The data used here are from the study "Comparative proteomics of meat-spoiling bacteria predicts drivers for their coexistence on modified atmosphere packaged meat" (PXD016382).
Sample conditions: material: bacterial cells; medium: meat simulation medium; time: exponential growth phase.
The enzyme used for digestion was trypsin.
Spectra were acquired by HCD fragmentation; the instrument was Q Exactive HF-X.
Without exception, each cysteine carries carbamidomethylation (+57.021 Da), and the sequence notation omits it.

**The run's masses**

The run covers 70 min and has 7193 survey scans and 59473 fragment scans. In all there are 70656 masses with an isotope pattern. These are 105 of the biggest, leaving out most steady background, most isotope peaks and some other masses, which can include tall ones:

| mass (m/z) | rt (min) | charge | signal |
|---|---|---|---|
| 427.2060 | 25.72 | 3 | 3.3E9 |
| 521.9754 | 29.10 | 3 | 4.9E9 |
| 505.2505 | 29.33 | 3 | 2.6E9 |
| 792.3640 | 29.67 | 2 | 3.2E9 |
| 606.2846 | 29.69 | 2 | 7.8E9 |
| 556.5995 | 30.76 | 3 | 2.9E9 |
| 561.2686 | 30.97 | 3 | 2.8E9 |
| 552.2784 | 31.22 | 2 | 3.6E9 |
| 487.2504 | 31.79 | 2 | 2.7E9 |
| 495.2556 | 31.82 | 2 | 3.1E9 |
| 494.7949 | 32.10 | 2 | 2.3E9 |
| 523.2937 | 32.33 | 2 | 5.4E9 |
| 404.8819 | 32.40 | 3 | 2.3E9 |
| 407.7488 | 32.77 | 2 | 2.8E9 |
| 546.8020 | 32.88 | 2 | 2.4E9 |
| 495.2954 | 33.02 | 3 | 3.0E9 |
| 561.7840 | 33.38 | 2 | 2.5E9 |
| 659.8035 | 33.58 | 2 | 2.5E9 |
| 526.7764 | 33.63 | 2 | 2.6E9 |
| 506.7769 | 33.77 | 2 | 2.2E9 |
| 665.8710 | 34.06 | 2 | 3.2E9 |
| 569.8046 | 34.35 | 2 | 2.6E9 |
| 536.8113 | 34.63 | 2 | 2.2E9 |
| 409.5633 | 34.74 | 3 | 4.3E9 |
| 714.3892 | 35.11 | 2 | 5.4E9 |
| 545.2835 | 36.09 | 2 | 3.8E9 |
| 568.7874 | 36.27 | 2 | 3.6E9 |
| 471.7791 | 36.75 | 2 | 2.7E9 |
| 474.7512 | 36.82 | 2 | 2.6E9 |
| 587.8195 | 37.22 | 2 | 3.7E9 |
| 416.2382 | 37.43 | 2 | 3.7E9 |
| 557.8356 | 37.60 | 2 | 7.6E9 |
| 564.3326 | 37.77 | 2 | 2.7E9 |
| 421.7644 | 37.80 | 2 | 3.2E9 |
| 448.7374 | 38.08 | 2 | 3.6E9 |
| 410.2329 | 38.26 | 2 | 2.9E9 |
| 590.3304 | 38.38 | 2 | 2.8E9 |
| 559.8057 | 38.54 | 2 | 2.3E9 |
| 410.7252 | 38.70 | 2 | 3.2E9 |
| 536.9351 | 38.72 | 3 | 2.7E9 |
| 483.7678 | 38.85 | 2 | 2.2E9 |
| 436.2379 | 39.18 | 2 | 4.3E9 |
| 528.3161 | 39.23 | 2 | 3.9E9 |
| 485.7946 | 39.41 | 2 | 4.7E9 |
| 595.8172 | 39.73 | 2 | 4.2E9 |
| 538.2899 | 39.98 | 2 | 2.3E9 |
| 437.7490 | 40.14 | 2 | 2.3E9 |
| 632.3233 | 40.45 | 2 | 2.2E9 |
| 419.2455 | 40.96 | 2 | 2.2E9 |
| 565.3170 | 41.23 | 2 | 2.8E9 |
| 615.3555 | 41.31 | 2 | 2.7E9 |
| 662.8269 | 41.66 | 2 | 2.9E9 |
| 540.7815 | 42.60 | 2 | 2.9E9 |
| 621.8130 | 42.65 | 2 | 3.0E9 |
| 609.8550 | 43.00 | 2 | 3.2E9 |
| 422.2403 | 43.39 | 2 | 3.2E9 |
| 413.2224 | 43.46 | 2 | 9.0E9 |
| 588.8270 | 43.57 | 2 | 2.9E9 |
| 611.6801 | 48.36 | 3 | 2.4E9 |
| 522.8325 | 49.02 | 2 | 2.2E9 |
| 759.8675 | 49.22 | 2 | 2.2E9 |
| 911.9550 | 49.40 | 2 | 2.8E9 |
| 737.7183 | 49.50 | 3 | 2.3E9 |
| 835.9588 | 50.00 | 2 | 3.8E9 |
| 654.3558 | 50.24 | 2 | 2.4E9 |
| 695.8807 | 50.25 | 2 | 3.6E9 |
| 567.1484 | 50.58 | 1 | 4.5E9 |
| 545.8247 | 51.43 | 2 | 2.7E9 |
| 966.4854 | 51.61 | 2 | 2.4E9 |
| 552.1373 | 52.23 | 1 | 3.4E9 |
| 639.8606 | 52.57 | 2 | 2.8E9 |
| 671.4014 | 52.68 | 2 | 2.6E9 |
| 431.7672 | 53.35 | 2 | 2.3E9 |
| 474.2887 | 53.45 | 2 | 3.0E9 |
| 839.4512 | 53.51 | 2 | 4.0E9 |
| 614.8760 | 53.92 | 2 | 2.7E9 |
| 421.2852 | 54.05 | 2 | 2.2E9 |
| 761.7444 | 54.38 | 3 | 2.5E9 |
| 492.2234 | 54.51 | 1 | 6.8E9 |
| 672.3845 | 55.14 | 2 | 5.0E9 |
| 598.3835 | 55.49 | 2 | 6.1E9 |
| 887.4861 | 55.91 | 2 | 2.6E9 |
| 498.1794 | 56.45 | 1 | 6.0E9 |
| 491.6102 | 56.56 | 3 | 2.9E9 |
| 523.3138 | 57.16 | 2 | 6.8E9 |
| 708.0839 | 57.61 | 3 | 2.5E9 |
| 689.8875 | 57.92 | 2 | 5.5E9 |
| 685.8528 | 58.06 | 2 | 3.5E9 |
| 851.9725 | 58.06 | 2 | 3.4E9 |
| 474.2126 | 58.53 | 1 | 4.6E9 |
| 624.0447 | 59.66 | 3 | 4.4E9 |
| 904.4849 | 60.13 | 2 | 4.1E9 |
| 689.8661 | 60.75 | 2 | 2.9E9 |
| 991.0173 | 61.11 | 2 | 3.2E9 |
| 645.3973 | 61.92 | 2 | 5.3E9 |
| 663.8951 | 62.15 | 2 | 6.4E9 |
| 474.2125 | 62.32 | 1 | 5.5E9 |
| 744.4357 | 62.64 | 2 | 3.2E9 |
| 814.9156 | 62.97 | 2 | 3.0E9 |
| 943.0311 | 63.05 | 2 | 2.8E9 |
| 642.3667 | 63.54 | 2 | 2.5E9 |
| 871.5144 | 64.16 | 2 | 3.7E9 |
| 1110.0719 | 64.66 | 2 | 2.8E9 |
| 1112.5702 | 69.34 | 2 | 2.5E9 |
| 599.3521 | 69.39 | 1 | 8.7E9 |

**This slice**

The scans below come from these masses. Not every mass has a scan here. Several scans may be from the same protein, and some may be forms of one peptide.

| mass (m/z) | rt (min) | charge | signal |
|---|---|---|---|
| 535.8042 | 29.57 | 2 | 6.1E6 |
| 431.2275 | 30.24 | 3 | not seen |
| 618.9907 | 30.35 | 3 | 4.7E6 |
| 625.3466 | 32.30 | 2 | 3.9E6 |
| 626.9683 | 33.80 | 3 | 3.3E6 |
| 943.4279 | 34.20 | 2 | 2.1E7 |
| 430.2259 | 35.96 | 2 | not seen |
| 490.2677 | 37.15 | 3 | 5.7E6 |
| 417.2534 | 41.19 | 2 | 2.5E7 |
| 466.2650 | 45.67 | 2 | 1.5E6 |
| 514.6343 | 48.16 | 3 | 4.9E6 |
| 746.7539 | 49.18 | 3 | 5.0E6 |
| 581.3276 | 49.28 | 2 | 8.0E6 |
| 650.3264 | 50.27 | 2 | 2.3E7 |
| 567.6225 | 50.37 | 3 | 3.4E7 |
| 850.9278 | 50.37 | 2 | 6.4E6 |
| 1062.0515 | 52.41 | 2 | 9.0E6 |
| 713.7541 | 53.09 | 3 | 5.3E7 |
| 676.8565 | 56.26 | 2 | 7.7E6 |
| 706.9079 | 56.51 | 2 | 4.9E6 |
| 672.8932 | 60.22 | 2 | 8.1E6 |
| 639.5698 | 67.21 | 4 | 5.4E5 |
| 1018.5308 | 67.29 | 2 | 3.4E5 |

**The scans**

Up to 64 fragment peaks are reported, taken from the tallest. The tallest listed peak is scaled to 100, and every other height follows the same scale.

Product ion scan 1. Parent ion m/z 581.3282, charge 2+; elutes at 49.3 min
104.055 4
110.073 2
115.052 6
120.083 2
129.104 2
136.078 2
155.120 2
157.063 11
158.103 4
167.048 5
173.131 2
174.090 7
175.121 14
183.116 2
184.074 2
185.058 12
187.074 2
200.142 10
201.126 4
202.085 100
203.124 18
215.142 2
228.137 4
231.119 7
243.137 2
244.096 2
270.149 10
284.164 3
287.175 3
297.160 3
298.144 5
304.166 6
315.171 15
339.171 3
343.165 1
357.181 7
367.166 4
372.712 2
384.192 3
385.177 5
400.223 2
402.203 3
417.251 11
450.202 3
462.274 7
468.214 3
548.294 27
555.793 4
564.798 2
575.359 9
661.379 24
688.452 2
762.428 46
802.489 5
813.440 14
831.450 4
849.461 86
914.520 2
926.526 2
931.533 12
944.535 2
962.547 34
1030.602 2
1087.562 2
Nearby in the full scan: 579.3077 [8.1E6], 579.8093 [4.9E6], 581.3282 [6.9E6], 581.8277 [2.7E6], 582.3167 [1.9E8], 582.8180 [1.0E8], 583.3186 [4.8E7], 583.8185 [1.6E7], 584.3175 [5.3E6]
Likeliest peptide: MVENLLSVTR
ID confidence: 90%
From: histidine kinase (CKN69_03190, A0A7Z8CZS7)
Fragment ions: a2 (203.124) | y1 (175.121) | y8 (931.533) | y5 (575.359) | y4 (462.274) | b2 (231.119) | y7 (802.489) | imm. M (104.055) | y9 (1030.602)
Likely also present: SNLSTLMLER, 2+, precursor 582.32. Ions: b2 (202.085) | y2 (304.166) | b3 (315.171) | b4 (402.203) | y3 (417.251) | y4 (548.294) | y5 (661.379) | y6 (762.428) | y7 (849.461) | y8 (962.547)

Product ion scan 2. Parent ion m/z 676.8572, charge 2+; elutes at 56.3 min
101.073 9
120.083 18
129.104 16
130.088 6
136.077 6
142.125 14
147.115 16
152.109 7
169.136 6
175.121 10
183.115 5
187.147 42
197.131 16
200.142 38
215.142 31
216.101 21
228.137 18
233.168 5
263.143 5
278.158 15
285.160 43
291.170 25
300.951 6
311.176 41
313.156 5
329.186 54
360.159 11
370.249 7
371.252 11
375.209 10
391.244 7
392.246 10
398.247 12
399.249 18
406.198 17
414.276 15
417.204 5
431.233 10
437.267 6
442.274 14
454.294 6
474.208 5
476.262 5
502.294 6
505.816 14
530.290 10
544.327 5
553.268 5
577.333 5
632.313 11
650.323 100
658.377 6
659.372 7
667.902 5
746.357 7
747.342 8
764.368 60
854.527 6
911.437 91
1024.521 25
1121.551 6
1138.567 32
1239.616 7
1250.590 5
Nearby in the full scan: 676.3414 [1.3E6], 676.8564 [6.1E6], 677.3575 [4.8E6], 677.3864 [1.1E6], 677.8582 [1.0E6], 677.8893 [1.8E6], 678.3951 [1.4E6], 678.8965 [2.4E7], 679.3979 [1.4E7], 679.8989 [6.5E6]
Likeliest peptide: LTNLFNPFDGSK
ID confidence: 99%
From: histidine kinase (CKN69_03190, A0A7Z8CZS7)
Fragment ions: y6 (650.323) | y8 (911.437) | y7 (764.368) | b3 (329.186) | a2 (187.147) | b3-H2O (311.176) | NL-CO internal (200.142) | y10 (1138.567) | b2 (215.142) | y3 (291.170) | y9 (1024.521) | TN internal (216.101) | imm. F (120.083) | NL internal (228.137) | y4 (406.198) | b2-H2O (197.131) | y1 (147.115) | y1-H2O (129.104) | a4 (414.276) | b4 (442.274) | y6-H2O (632.313) | PFD internal (360.159) | NLF internal (375.209) | y7-NH3 (747.342) | y11 (1239.616) | y7-H2O (746.357) | y10-NH3 (1121.551) | y1-NH3 (130.088) | y5 (553.268) | NPFD internal (474.208)

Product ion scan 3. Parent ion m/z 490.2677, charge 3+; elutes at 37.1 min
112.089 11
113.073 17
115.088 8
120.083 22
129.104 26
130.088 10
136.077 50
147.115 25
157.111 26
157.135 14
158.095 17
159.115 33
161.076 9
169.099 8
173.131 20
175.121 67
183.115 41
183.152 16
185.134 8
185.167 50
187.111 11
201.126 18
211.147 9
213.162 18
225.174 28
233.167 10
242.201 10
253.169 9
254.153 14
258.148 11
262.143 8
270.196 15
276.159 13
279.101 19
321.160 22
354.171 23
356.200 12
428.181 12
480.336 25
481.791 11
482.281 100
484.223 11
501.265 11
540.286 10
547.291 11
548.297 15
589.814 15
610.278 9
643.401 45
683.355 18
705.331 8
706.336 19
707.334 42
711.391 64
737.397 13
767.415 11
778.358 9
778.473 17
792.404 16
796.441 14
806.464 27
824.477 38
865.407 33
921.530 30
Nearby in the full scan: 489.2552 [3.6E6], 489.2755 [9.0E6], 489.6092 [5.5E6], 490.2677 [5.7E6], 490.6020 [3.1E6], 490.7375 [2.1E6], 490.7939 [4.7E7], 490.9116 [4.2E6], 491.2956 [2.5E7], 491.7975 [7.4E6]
Likeliest peptide: unidentified

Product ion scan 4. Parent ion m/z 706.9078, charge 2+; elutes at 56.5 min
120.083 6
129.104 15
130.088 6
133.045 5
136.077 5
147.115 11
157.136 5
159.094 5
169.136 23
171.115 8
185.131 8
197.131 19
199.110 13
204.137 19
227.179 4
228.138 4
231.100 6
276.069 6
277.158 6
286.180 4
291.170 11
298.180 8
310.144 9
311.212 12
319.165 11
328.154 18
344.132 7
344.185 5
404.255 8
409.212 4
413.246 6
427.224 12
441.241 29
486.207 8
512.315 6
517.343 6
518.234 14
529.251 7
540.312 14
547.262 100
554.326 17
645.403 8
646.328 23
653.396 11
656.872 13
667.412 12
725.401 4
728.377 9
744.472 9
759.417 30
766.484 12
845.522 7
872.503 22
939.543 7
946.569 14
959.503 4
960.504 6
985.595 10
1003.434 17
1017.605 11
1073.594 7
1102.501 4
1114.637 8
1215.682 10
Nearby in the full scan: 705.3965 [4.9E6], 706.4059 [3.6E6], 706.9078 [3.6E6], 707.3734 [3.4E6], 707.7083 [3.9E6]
Likeliest peptide: VPTELILVPMDGK via the M+1 peak
ID confidence: 99%
From: histidine kinase (CKN69_03190, A0A7Z8CZS7)
Fragment ions: y5 (547.262) | y7 (759.417) | PTEL internal (441.241) | a2 (169.136) | y6 (646.328) | y8 (872.503) | y2 (204.137) | b2 (197.131) | PTE internal (328.154) | PTELI internal (554.326) | y1-H2O (129.104) | b5 (540.312) | y12(2+) (656.872) | PT internal (199.110) | b4 (427.224) | PTELIL internal (667.412) | b7 (766.484) | y3 (319.165) | y1 (147.115) | b6 (653.396) | y9 (985.595) | y11 (1215.682) | PTE-H2O internal (310.144) | PT-CO internal (171.115) | y10 (1114.637) | b3 (298.180) | PMD internal (344.132) | y5-H2O (529.251) | a5 (512.315) | TE internal (231.100) | y1-NH3 (130.088) | TEL internal (344.185) | LI internal (227.179) | b4-H2O (409.212)

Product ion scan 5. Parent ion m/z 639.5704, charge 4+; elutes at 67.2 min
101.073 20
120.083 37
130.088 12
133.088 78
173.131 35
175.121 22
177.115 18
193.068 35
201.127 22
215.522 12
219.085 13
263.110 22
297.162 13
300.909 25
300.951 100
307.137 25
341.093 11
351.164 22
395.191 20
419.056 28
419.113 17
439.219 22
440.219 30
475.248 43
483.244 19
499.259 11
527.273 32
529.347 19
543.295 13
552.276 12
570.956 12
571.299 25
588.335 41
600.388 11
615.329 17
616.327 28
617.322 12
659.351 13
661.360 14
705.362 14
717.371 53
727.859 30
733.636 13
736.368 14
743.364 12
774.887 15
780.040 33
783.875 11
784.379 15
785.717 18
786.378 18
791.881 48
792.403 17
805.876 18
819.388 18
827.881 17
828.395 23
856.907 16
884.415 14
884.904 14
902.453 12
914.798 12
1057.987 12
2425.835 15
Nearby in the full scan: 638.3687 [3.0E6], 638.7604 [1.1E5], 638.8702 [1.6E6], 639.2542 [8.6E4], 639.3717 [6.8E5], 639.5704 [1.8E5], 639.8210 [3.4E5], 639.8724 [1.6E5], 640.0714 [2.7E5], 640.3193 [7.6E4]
Likeliest peptide: unassigned

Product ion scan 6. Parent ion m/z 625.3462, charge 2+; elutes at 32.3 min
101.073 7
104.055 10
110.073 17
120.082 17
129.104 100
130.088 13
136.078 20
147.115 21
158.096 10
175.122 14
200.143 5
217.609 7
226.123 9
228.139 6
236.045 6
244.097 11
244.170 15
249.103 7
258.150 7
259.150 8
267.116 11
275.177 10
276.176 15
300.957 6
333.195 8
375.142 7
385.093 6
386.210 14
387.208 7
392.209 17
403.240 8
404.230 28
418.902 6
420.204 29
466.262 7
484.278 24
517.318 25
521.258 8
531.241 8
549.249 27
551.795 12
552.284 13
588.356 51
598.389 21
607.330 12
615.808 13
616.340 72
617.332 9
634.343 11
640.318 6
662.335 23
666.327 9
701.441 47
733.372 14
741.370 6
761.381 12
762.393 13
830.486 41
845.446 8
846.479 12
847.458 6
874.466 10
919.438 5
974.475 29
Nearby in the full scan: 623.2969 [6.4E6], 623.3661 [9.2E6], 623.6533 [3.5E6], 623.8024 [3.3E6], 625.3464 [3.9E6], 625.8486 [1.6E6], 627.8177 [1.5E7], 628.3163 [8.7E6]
Likeliest peptide: KN[-17.0265]GHELAIATGR
ID confidence: 70%
Alternatives: another sequence or form 30%
From: Cof-type HAD-IIB family hydrolase (CKN69_11285, A0A2R8A0X2), if the peptide is right
Fragment ions: parent-H2O(2+) (616.340) | y6 (588.356) | y7 (701.441) | y8 (830.486) | b4 (420.204) | y4 (404.230) | b5 (549.249) | y5 (517.318) | y9(2+) (484.278) | b6 (662.335) | a4 (392.209) | imm. H (110.073) | y1 (175.122) | b7 (733.372) | a6 (634.343) | y1-NH3 (158.096) | b2 (226.123) | y3 (333.195) | b5-H2O (531.241) | a5 (521.258) | y4-NH3 (387.208)

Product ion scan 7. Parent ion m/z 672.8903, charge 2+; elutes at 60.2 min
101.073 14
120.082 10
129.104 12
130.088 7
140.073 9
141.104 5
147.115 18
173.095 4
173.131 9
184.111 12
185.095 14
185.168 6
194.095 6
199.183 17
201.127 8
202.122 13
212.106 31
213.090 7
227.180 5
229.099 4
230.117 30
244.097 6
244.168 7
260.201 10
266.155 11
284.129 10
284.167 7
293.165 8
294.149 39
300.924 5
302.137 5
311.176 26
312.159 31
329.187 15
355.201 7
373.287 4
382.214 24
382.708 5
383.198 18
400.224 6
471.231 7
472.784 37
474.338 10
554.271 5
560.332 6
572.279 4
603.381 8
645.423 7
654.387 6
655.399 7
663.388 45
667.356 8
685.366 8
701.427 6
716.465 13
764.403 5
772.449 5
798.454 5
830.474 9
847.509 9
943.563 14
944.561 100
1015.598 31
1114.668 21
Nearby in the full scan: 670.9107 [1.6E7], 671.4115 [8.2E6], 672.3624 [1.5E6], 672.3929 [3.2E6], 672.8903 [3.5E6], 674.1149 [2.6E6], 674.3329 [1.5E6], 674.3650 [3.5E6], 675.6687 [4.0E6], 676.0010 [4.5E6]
Likeliest peptide: QTVAPMLETLLK via the M+1 peak
ID confidence: 90%
From: VanZ family protein (MX635_13150, A0AAW8RC56)
Fragment ions: y8 (944.561) | parent-H2O(2+) (663.388) | y8(2+) (472.784) | y9 (1015.598) | b3-NH3 (312.159) | b2-H2O (212.106) | b2 (230.117) | b3-H2O (311.176) | b4-H2O (382.214) | y10 (1114.668) | b4-NH3 (383.198) | y1 (147.115) | LL-CO internal (199.183) | b3 (329.187) | a1 (101.073) | y6 (716.465) | a2 (202.122) | y1-H2O (129.104) | y4 (474.338) | y2 (260.201) | y7 (847.509) | y7-NH3 (830.474) | TV-CO internal (173.131) | PMLETL internal (685.366) | TV internal (201.127) | y5 (603.381) | b2-NH3 (213.090) | PMLE internal (471.231) | y1-NH3 (130.088) | b4 (400.224) | LL internal (227.180) | PMLET internal (572.279) | y3 (373.287)

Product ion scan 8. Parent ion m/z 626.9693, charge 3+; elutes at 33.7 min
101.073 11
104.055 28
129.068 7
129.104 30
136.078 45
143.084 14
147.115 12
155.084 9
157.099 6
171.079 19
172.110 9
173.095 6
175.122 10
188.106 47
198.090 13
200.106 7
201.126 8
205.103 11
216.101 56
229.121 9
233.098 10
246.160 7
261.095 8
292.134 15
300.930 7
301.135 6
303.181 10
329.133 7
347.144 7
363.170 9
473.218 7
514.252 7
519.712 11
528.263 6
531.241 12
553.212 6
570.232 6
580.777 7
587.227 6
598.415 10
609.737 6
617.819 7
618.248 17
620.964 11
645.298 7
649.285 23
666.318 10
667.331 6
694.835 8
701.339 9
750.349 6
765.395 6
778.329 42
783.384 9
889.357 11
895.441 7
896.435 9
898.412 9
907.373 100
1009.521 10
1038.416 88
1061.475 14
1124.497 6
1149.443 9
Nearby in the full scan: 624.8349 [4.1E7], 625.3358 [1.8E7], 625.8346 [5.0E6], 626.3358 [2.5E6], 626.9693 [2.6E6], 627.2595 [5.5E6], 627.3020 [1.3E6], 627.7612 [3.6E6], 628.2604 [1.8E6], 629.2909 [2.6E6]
Likeliest peptide: QAYQVEVYDGNHEAQK
ID confidence: 99%
From: histidine kinase (CKN69_03190, A0A7Z8CZS7)
Fragment ions: imm. Y (136.078) | y1-H2O (129.104) | y9 (1061.475) | y1 (147.115) | y9(2+) (531.241) | a1 (101.073) | parent-H2O(3+) (620.964) | y8 (898.412) | b3 (363.170) | b6-H2O (701.339) | a2 (172.110) | y7 (783.384) | y12(2+) (694.835) | b2 (200.106) | y10(2+) (580.777) | y11(2+) (645.298) | b4-H2O (473.218) | y13-NH3(2+) (750.349)

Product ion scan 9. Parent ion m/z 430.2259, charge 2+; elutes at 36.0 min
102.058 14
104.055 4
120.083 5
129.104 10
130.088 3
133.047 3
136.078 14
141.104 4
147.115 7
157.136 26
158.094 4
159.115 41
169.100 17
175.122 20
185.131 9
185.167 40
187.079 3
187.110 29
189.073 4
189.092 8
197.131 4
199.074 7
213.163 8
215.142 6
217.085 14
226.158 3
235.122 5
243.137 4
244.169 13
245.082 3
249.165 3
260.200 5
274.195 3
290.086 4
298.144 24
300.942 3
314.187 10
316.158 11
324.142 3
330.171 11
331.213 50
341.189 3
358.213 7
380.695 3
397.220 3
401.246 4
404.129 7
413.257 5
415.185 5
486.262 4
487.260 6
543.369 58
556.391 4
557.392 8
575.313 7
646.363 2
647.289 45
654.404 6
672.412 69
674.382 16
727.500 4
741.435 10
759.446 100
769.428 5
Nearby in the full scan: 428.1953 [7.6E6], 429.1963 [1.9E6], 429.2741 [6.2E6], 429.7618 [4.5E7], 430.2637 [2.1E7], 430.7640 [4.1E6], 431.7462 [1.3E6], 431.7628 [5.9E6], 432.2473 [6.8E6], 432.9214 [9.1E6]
Likeliest peptide: unidentified

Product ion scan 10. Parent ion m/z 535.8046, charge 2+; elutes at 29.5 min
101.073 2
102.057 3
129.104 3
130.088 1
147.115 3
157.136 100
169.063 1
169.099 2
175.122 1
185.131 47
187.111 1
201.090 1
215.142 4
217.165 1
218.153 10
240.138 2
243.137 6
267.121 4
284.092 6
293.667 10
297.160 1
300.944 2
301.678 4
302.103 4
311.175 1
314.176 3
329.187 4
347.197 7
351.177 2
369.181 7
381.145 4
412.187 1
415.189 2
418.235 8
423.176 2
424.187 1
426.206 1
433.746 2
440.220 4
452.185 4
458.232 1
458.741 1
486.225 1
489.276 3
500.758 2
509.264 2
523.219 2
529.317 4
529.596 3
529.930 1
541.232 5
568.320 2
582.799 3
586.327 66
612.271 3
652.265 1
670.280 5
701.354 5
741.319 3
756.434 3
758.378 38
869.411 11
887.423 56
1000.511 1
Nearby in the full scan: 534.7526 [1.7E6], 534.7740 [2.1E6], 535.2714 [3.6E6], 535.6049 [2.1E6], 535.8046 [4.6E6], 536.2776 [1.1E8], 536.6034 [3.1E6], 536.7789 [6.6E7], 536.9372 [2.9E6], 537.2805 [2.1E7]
Likeliest peptide: no reliable match

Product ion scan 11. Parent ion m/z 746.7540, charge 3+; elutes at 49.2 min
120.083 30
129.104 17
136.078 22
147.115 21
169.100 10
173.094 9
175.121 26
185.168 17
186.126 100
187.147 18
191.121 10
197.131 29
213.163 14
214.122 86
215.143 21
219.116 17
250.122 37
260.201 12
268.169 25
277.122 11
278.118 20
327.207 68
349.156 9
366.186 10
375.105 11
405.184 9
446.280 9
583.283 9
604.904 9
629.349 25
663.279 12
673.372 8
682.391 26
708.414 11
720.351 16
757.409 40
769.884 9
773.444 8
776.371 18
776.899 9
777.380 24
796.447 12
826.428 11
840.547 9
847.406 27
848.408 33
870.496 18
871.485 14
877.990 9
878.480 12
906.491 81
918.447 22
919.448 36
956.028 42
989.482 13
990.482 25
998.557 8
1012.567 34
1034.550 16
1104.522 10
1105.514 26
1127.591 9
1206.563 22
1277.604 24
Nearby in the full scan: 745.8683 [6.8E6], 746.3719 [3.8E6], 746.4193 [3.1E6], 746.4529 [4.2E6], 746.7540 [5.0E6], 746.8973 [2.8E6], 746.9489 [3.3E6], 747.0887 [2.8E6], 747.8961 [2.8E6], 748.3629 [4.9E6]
Likeliest peptide: NVLVGYVEPHARPETMALLK via the M+1 peak
ID confidence: 90%
From: histidine kinase (CKN69_03190, A0A7Z8CZS7)
Fragment ions: a2 (186.126) | b2 (214.122) | y16(2+) (906.491) | b3 (327.207) | y17(2+) (956.028) | y18(2+) (1012.567) | y12(2+) (682.391) | imm. Y (136.078) | y1 (147.115) | y3(2+) (187.147) | y1-H2O (129.104) | y2 (260.201) | y14(2+) (796.447)

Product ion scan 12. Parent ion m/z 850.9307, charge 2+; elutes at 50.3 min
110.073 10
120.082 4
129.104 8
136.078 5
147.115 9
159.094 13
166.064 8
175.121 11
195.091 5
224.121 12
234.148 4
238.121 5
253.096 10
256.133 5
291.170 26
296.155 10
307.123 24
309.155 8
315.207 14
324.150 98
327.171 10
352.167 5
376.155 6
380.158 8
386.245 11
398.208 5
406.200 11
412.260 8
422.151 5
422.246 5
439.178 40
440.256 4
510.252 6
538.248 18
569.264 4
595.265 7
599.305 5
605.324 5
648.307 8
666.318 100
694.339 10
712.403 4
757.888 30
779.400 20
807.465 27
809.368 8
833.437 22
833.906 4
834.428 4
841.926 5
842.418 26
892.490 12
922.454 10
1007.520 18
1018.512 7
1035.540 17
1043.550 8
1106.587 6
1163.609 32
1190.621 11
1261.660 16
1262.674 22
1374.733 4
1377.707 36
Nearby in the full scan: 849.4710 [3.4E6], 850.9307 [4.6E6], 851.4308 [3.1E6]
Likeliest peptide: WHDVGVDILPYDGSK
ID confidence: 99%
From: Cof-type HAD-IIB family hydrolase (CKN69_11285, A0A2R8A0X2)
Fragment ions: y6 (666.318) | b2 (324.150) | b3 (439.178) | y13 (1377.707) | y11 (1163.609) | y14(2+) (757.888) | y3 (291.170) | parent-NH3(2+) (842.418) | y12 (1262.674) | y7 (779.400) | y9 (1007.520) | b4 (538.248) | b9 (1035.540) | imm. W (159.094) | y8 (892.490) | y4 (406.200) | HD internal (253.096) | b6 (694.339) | b8 (922.454) | imm. H (110.073) | a2 (296.155) | y1 (147.115) | y1-H2O (129.104) | b7 (809.368) | y6-H2O (648.307) | b5 (595.265) | a4 (510.252) | PYD internal (376.155) | y10 (1106.587) | parent-H2O(2+) (841.926) | HDV internal (352.167) | imm. Y (136.078) | y5 (569.264) | y2 (234.148)

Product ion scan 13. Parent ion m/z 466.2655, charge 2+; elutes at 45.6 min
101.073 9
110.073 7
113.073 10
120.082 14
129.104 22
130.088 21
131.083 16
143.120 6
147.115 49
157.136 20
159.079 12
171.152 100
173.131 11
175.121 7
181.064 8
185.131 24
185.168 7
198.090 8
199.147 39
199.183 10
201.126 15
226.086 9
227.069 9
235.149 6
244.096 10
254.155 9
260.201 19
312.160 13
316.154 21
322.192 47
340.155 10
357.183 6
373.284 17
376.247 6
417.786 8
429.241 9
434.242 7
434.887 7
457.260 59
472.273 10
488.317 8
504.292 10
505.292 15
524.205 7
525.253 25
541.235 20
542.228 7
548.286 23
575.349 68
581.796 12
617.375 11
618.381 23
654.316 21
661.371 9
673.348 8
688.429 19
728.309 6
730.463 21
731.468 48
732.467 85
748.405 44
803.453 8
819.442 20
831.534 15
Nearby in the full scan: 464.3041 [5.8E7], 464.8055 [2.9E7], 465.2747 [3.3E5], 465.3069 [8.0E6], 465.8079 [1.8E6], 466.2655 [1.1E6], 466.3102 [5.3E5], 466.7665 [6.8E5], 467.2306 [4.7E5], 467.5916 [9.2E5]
Likeliest peptide: QDISDLIK
ID confidence: 99%
From: Ribosomal-protein-alanine N-acetyltransferase (rimI, A0A5F0N5R9)
Fragment ions: y5 (575.349) | parent-H2O(2+) (457.260) | y1 (147.115) | y1-H2O (129.104) | y1-NH3 (130.088) | b6-H2O (654.316) | DIS internal (316.154) | b5-H2O (541.235) | y2 (260.201) | y6 (688.429) | y3 (373.284) | b2 (244.096) | b3-NH3 (340.155) | b2-NH3 (227.069) | b2-H2O (226.086) | a1 (101.073) | ISDL internal (429.241) | y4 (488.317) | y7 (803.453) | b3 (357.183)

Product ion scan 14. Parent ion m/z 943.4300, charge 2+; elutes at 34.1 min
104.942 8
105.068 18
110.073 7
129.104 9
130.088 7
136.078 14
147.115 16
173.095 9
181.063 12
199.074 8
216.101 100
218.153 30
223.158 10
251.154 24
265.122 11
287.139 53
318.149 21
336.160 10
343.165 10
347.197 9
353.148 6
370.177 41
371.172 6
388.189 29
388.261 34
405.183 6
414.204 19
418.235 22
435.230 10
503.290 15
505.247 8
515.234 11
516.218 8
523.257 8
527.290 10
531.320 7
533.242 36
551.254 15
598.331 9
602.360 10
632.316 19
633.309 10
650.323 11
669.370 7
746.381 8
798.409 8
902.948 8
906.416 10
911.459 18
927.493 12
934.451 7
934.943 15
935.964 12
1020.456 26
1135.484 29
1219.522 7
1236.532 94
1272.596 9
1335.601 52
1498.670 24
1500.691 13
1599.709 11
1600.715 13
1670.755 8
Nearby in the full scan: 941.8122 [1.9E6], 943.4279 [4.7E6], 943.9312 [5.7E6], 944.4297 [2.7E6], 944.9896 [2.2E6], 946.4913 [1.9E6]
Likeliest peptide: SQATYVTDNCNEDGIAK
ID confidence: 99%
From: Cof-type HAD-IIB family hydrolase (CKN69_11285, A0A2R8A0X2)
Fragment ions: b2 (216.101) | y11 (1236.532) | b3 (287.139) | y12 (1335.601) | b4-H2O (370.177) | b5-H2O (533.242) | y4 (388.261) | y2 (218.153) | y10 (1135.484) | b4 (388.189) | y9 (1020.456) | y13 (1498.670) | ATY-H2O internal (318.149) | b6-H2O (632.316) | y1 (147.115) | y5 (503.290) | b5 (551.254) | imm. Y (136.078) | y14 iso1 (1600.715) | y14 (1599.709) | TY internal (265.122) | b6 (650.323) | y8 (906.416) | ATY internal (336.160) | ATYV internal (435.230) | AT internal (173.095) | y1-H2O (129.104) | y7 (746.381) | a5 (523.257) | y15 (1670.755) | b2-NH3 (199.074) | y1-NH3 (130.088)

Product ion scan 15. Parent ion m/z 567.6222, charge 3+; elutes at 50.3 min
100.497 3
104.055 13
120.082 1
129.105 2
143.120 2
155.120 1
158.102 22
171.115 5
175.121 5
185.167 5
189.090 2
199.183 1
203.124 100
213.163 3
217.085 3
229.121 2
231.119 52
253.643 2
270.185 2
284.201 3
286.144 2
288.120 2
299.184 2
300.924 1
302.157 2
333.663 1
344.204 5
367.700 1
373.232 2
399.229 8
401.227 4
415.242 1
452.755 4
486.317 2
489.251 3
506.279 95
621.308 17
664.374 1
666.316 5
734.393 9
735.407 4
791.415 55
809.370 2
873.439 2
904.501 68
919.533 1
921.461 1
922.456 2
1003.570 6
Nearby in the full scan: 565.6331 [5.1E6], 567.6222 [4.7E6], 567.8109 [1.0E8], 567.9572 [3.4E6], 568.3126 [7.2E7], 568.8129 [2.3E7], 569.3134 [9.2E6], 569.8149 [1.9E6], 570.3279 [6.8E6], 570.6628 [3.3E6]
The same neutral mass as scan 12, at another charge and at about the same time. The peaks in common include that scan's b7, b8 and y6.
Likeliest peptide: WHDVGVDILPYDGSK
ID confidence: 60%
Alternatives: another sequence or form 40%
From: Cof-type HAD-IIB family hydrolase (CKN69_11285, A0A2R8A0X2), if the peptide is right
Fragment ions: y6 (666.316) | b7 (809.370) | b8 (922.456) | y6(2+) (333.663)

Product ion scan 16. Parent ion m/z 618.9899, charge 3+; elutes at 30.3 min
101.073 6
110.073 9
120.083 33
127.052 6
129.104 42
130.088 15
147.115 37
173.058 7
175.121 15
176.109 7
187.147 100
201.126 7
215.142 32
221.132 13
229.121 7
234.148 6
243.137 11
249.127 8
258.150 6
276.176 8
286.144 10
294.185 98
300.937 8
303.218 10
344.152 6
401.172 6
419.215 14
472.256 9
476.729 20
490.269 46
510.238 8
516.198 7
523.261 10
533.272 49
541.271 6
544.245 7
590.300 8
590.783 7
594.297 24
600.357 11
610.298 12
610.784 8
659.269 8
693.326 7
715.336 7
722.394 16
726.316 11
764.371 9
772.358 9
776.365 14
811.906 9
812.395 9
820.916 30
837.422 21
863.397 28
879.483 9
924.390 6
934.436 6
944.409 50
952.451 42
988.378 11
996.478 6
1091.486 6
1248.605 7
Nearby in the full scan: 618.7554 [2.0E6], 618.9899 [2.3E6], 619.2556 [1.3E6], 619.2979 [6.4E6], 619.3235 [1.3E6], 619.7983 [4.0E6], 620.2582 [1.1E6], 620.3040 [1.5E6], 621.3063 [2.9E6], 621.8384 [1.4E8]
Likeliest peptide: TIIAAHNGTISGENNQSK
ID confidence: 99%
From: histidine kinase (CKN69_03190, A0A7Z8CZS7)
Fragment ions: a2 (187.147) | y1-H2O (129.104) | y1 (147.115) | b2 (215.142) | y16(2+) (820.916) | y8 (863.397) | y1-NH3 (130.088) | y7 (776.365) | imm. H (110.073) | y15(2+) (764.371) | y16-NH3(2+) (812.395) | b9 (879.483) | y16-H2O(2+) (811.906) | y5 (590.300) | y12 (1248.605) | y2 (234.148) | imm. Q (101.073) | ISG internal (258.150)

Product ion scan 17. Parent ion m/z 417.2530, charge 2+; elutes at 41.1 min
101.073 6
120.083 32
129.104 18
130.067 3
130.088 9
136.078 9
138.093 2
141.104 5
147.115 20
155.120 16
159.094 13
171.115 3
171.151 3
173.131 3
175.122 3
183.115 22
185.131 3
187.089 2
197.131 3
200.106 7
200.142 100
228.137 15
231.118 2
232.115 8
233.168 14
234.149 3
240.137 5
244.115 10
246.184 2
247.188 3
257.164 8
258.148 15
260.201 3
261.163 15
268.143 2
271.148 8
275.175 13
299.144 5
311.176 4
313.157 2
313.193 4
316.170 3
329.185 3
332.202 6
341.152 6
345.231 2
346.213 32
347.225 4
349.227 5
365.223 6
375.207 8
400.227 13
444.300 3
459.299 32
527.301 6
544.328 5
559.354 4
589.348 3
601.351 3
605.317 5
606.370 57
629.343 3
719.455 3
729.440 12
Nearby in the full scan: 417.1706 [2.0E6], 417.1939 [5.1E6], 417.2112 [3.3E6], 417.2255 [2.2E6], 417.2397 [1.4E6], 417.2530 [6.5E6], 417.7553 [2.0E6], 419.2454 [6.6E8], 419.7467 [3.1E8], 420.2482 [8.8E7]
Likeliest peptide: NLFLAQK
ID confidence: 99%
From: Cof-type HAD-IIB family hydrolase (CKN69_11285, A0A2R8A0X2)
Fragment ions: a2 (200.142) | y5 (606.370) | y3 (346.213) | imm. F (120.083) | y4 (459.299) | y1 (147.115) | y1-H2O (129.104) | b2 (228.137) | y2-NH3 (258.148) | LF internal (261.163) | LF-CO internal (233.168) | y2 (275.175) | y1-NH3 (130.088) | b3 (375.207) | y2-H2O (257.164) | AQ internal (200.106) | FLA internal (332.202) | imm. Q (101.073) | LAQ internal (313.193) | y5-NH3 (589.348) | y3-NH3 (329.185) | y6 (719.455) | LA internal (185.131)

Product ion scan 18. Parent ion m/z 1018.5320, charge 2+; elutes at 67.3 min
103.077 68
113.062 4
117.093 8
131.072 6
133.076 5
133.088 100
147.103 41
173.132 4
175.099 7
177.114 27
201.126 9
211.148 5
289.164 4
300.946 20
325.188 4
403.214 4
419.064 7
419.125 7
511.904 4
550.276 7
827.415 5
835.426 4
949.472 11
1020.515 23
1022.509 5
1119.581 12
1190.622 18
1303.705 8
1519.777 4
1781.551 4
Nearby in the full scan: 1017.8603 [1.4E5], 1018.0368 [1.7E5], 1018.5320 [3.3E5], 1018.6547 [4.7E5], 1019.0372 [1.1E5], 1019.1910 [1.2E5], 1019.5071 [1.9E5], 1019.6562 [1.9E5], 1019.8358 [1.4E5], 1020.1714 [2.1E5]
Likeliest peptide: SLVSESEIAVANWVFNNR via the M+1 peak
ID confidence: 99%
From: histidine kinase (CKN69_03190, A0A7Z8CZS7)
Fragment ions: y8 (1020.515) | y10 (1190.622) | y9 (1119.581) | y7 (949.472) | b2 (201.126) | y11 (1303.705) | y4 (550.276) | b8-H2O (827.415) | y6 (835.426) | y3 (403.214) | y13 (1519.777) | a2 (173.132) | y2 (289.164)

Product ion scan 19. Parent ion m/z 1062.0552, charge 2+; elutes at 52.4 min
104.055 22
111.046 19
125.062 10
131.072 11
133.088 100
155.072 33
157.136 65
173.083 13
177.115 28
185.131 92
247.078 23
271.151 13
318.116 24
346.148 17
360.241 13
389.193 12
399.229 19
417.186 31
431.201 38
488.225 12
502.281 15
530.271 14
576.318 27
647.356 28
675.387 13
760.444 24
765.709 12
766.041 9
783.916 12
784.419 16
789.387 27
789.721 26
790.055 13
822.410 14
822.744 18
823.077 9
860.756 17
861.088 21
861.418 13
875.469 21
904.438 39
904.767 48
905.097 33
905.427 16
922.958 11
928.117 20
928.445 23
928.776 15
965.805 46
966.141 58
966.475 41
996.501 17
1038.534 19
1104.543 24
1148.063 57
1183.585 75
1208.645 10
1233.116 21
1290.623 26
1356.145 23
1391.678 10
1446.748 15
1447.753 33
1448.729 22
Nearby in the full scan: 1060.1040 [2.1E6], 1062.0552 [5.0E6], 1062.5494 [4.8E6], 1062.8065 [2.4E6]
Likeliest peptide: no reliable match

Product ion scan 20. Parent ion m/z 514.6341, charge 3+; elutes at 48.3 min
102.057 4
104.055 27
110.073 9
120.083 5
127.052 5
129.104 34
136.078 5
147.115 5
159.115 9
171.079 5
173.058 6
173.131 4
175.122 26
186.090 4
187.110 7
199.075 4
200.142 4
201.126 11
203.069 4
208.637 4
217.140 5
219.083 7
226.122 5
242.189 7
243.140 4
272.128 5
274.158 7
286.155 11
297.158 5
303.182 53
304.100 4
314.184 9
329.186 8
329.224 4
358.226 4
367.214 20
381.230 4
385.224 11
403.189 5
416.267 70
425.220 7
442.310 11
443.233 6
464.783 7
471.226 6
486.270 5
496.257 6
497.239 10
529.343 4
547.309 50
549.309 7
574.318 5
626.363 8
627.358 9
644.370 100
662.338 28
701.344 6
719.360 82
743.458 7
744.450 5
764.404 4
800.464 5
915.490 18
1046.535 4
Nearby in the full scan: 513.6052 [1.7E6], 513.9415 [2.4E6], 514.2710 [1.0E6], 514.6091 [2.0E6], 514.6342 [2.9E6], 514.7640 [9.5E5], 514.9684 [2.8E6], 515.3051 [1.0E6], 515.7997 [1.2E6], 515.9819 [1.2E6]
Likeliest peptide: none found

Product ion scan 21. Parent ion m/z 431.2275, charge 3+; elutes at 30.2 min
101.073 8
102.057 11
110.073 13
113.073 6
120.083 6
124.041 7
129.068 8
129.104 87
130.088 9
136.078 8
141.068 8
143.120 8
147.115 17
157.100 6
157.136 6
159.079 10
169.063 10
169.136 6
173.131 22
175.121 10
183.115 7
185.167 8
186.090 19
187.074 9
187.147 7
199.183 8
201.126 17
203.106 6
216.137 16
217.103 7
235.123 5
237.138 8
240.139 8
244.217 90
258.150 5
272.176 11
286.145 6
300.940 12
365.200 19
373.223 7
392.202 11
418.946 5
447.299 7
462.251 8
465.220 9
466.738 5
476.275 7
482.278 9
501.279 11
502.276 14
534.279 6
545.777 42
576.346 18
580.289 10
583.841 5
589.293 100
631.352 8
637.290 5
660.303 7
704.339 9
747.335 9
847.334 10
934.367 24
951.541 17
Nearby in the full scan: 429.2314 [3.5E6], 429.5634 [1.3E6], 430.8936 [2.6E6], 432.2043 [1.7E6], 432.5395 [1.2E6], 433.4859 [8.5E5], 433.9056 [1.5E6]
Likeliest peptide: no reliable match

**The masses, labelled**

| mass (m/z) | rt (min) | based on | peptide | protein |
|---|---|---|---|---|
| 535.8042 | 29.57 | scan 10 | unassigned | - |
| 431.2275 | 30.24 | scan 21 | unassigned | - |
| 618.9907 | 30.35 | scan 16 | TIIAAHNGTISGENNQSK | histidine kinase (A0A7Z8CZS7) |
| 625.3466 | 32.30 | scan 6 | KN[-17.0265]GHELAIATGR (uncertain) | Cof-type HAD-IIB family hydrolase (A0A2R8A0X2), if the peptide is right |
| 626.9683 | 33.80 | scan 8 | QAYQVEVYDGNHEAQK | histidine kinase (A0A7Z8CZS7) |
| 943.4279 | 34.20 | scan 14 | SQATYVTDNCNEDGIAK | Cof-type HAD-IIB family hydrolase (A0A2R8A0X2) |
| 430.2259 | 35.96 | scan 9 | unassigned | - |
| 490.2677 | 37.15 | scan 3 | unassigned | - |
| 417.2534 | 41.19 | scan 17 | NLFLAQK | Cof-type HAD-IIB family hydrolase (A0A2R8A0X2) |
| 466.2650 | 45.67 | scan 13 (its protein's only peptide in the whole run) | QDISDLIK | rimI (rests on one peptide) |
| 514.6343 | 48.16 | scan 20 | unassigned | - |
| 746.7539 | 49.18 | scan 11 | NVLVGYVEPHARPETMALLK via the M+1 peak | histidine kinase (A0A7Z8CZS7) |
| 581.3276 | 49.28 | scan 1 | MVENLLSVTR | histidine kinase (A0A7Z8CZS7) |
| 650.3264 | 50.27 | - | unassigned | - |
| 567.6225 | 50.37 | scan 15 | WHDVGVDILPYDGSK (uncertain) | Cof-type HAD-IIB family hydrolase (A0A2R8A0X2), if the peptide is right |
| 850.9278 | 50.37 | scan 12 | WHDVGVDILPYDGSK | Cof-type HAD-IIB family hydrolase (A0A2R8A0X2) |
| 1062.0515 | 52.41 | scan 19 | unassigned | - |
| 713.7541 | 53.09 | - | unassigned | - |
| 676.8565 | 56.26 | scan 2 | LTNLFNPFDGSK | histidine kinase (A0A7Z8CZS7) |
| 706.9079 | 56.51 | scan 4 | VPTELILVPMDGK via the M+1 peak | histidine kinase (A0A7Z8CZS7) |
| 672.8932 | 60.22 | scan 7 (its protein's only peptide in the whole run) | QTVAPMLETLLK via the M+1 peak | VanZ family protein (A0AAW8RC56) (rests on one peptide) |
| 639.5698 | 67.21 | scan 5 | unassigned | - |
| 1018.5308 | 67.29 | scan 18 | SLVSESEIAVANWVFNNR via the M+1 peak | histidine kinase (A0A7Z8CZS7) |

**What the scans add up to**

- Scans 1, 2, 4, 8, 11, 16 and 18: 7 peptides of histidine kinase (CKN69_03190, A0A7Z8CZS7). These scans cover residues 56-75, 558-591, 726-735, 774-786, 836-847 and 870-887 of its 905 residues.
- Scans 12, 14 and 17: 3 peptides of Cof-type HAD-IIB family hydrolase (CKN69_11285, A0A2R8A0X2). These scans cover residues 46-52, 172-186 and 235-251 of its 259 residues. Scans 6 and 15 may belong here too.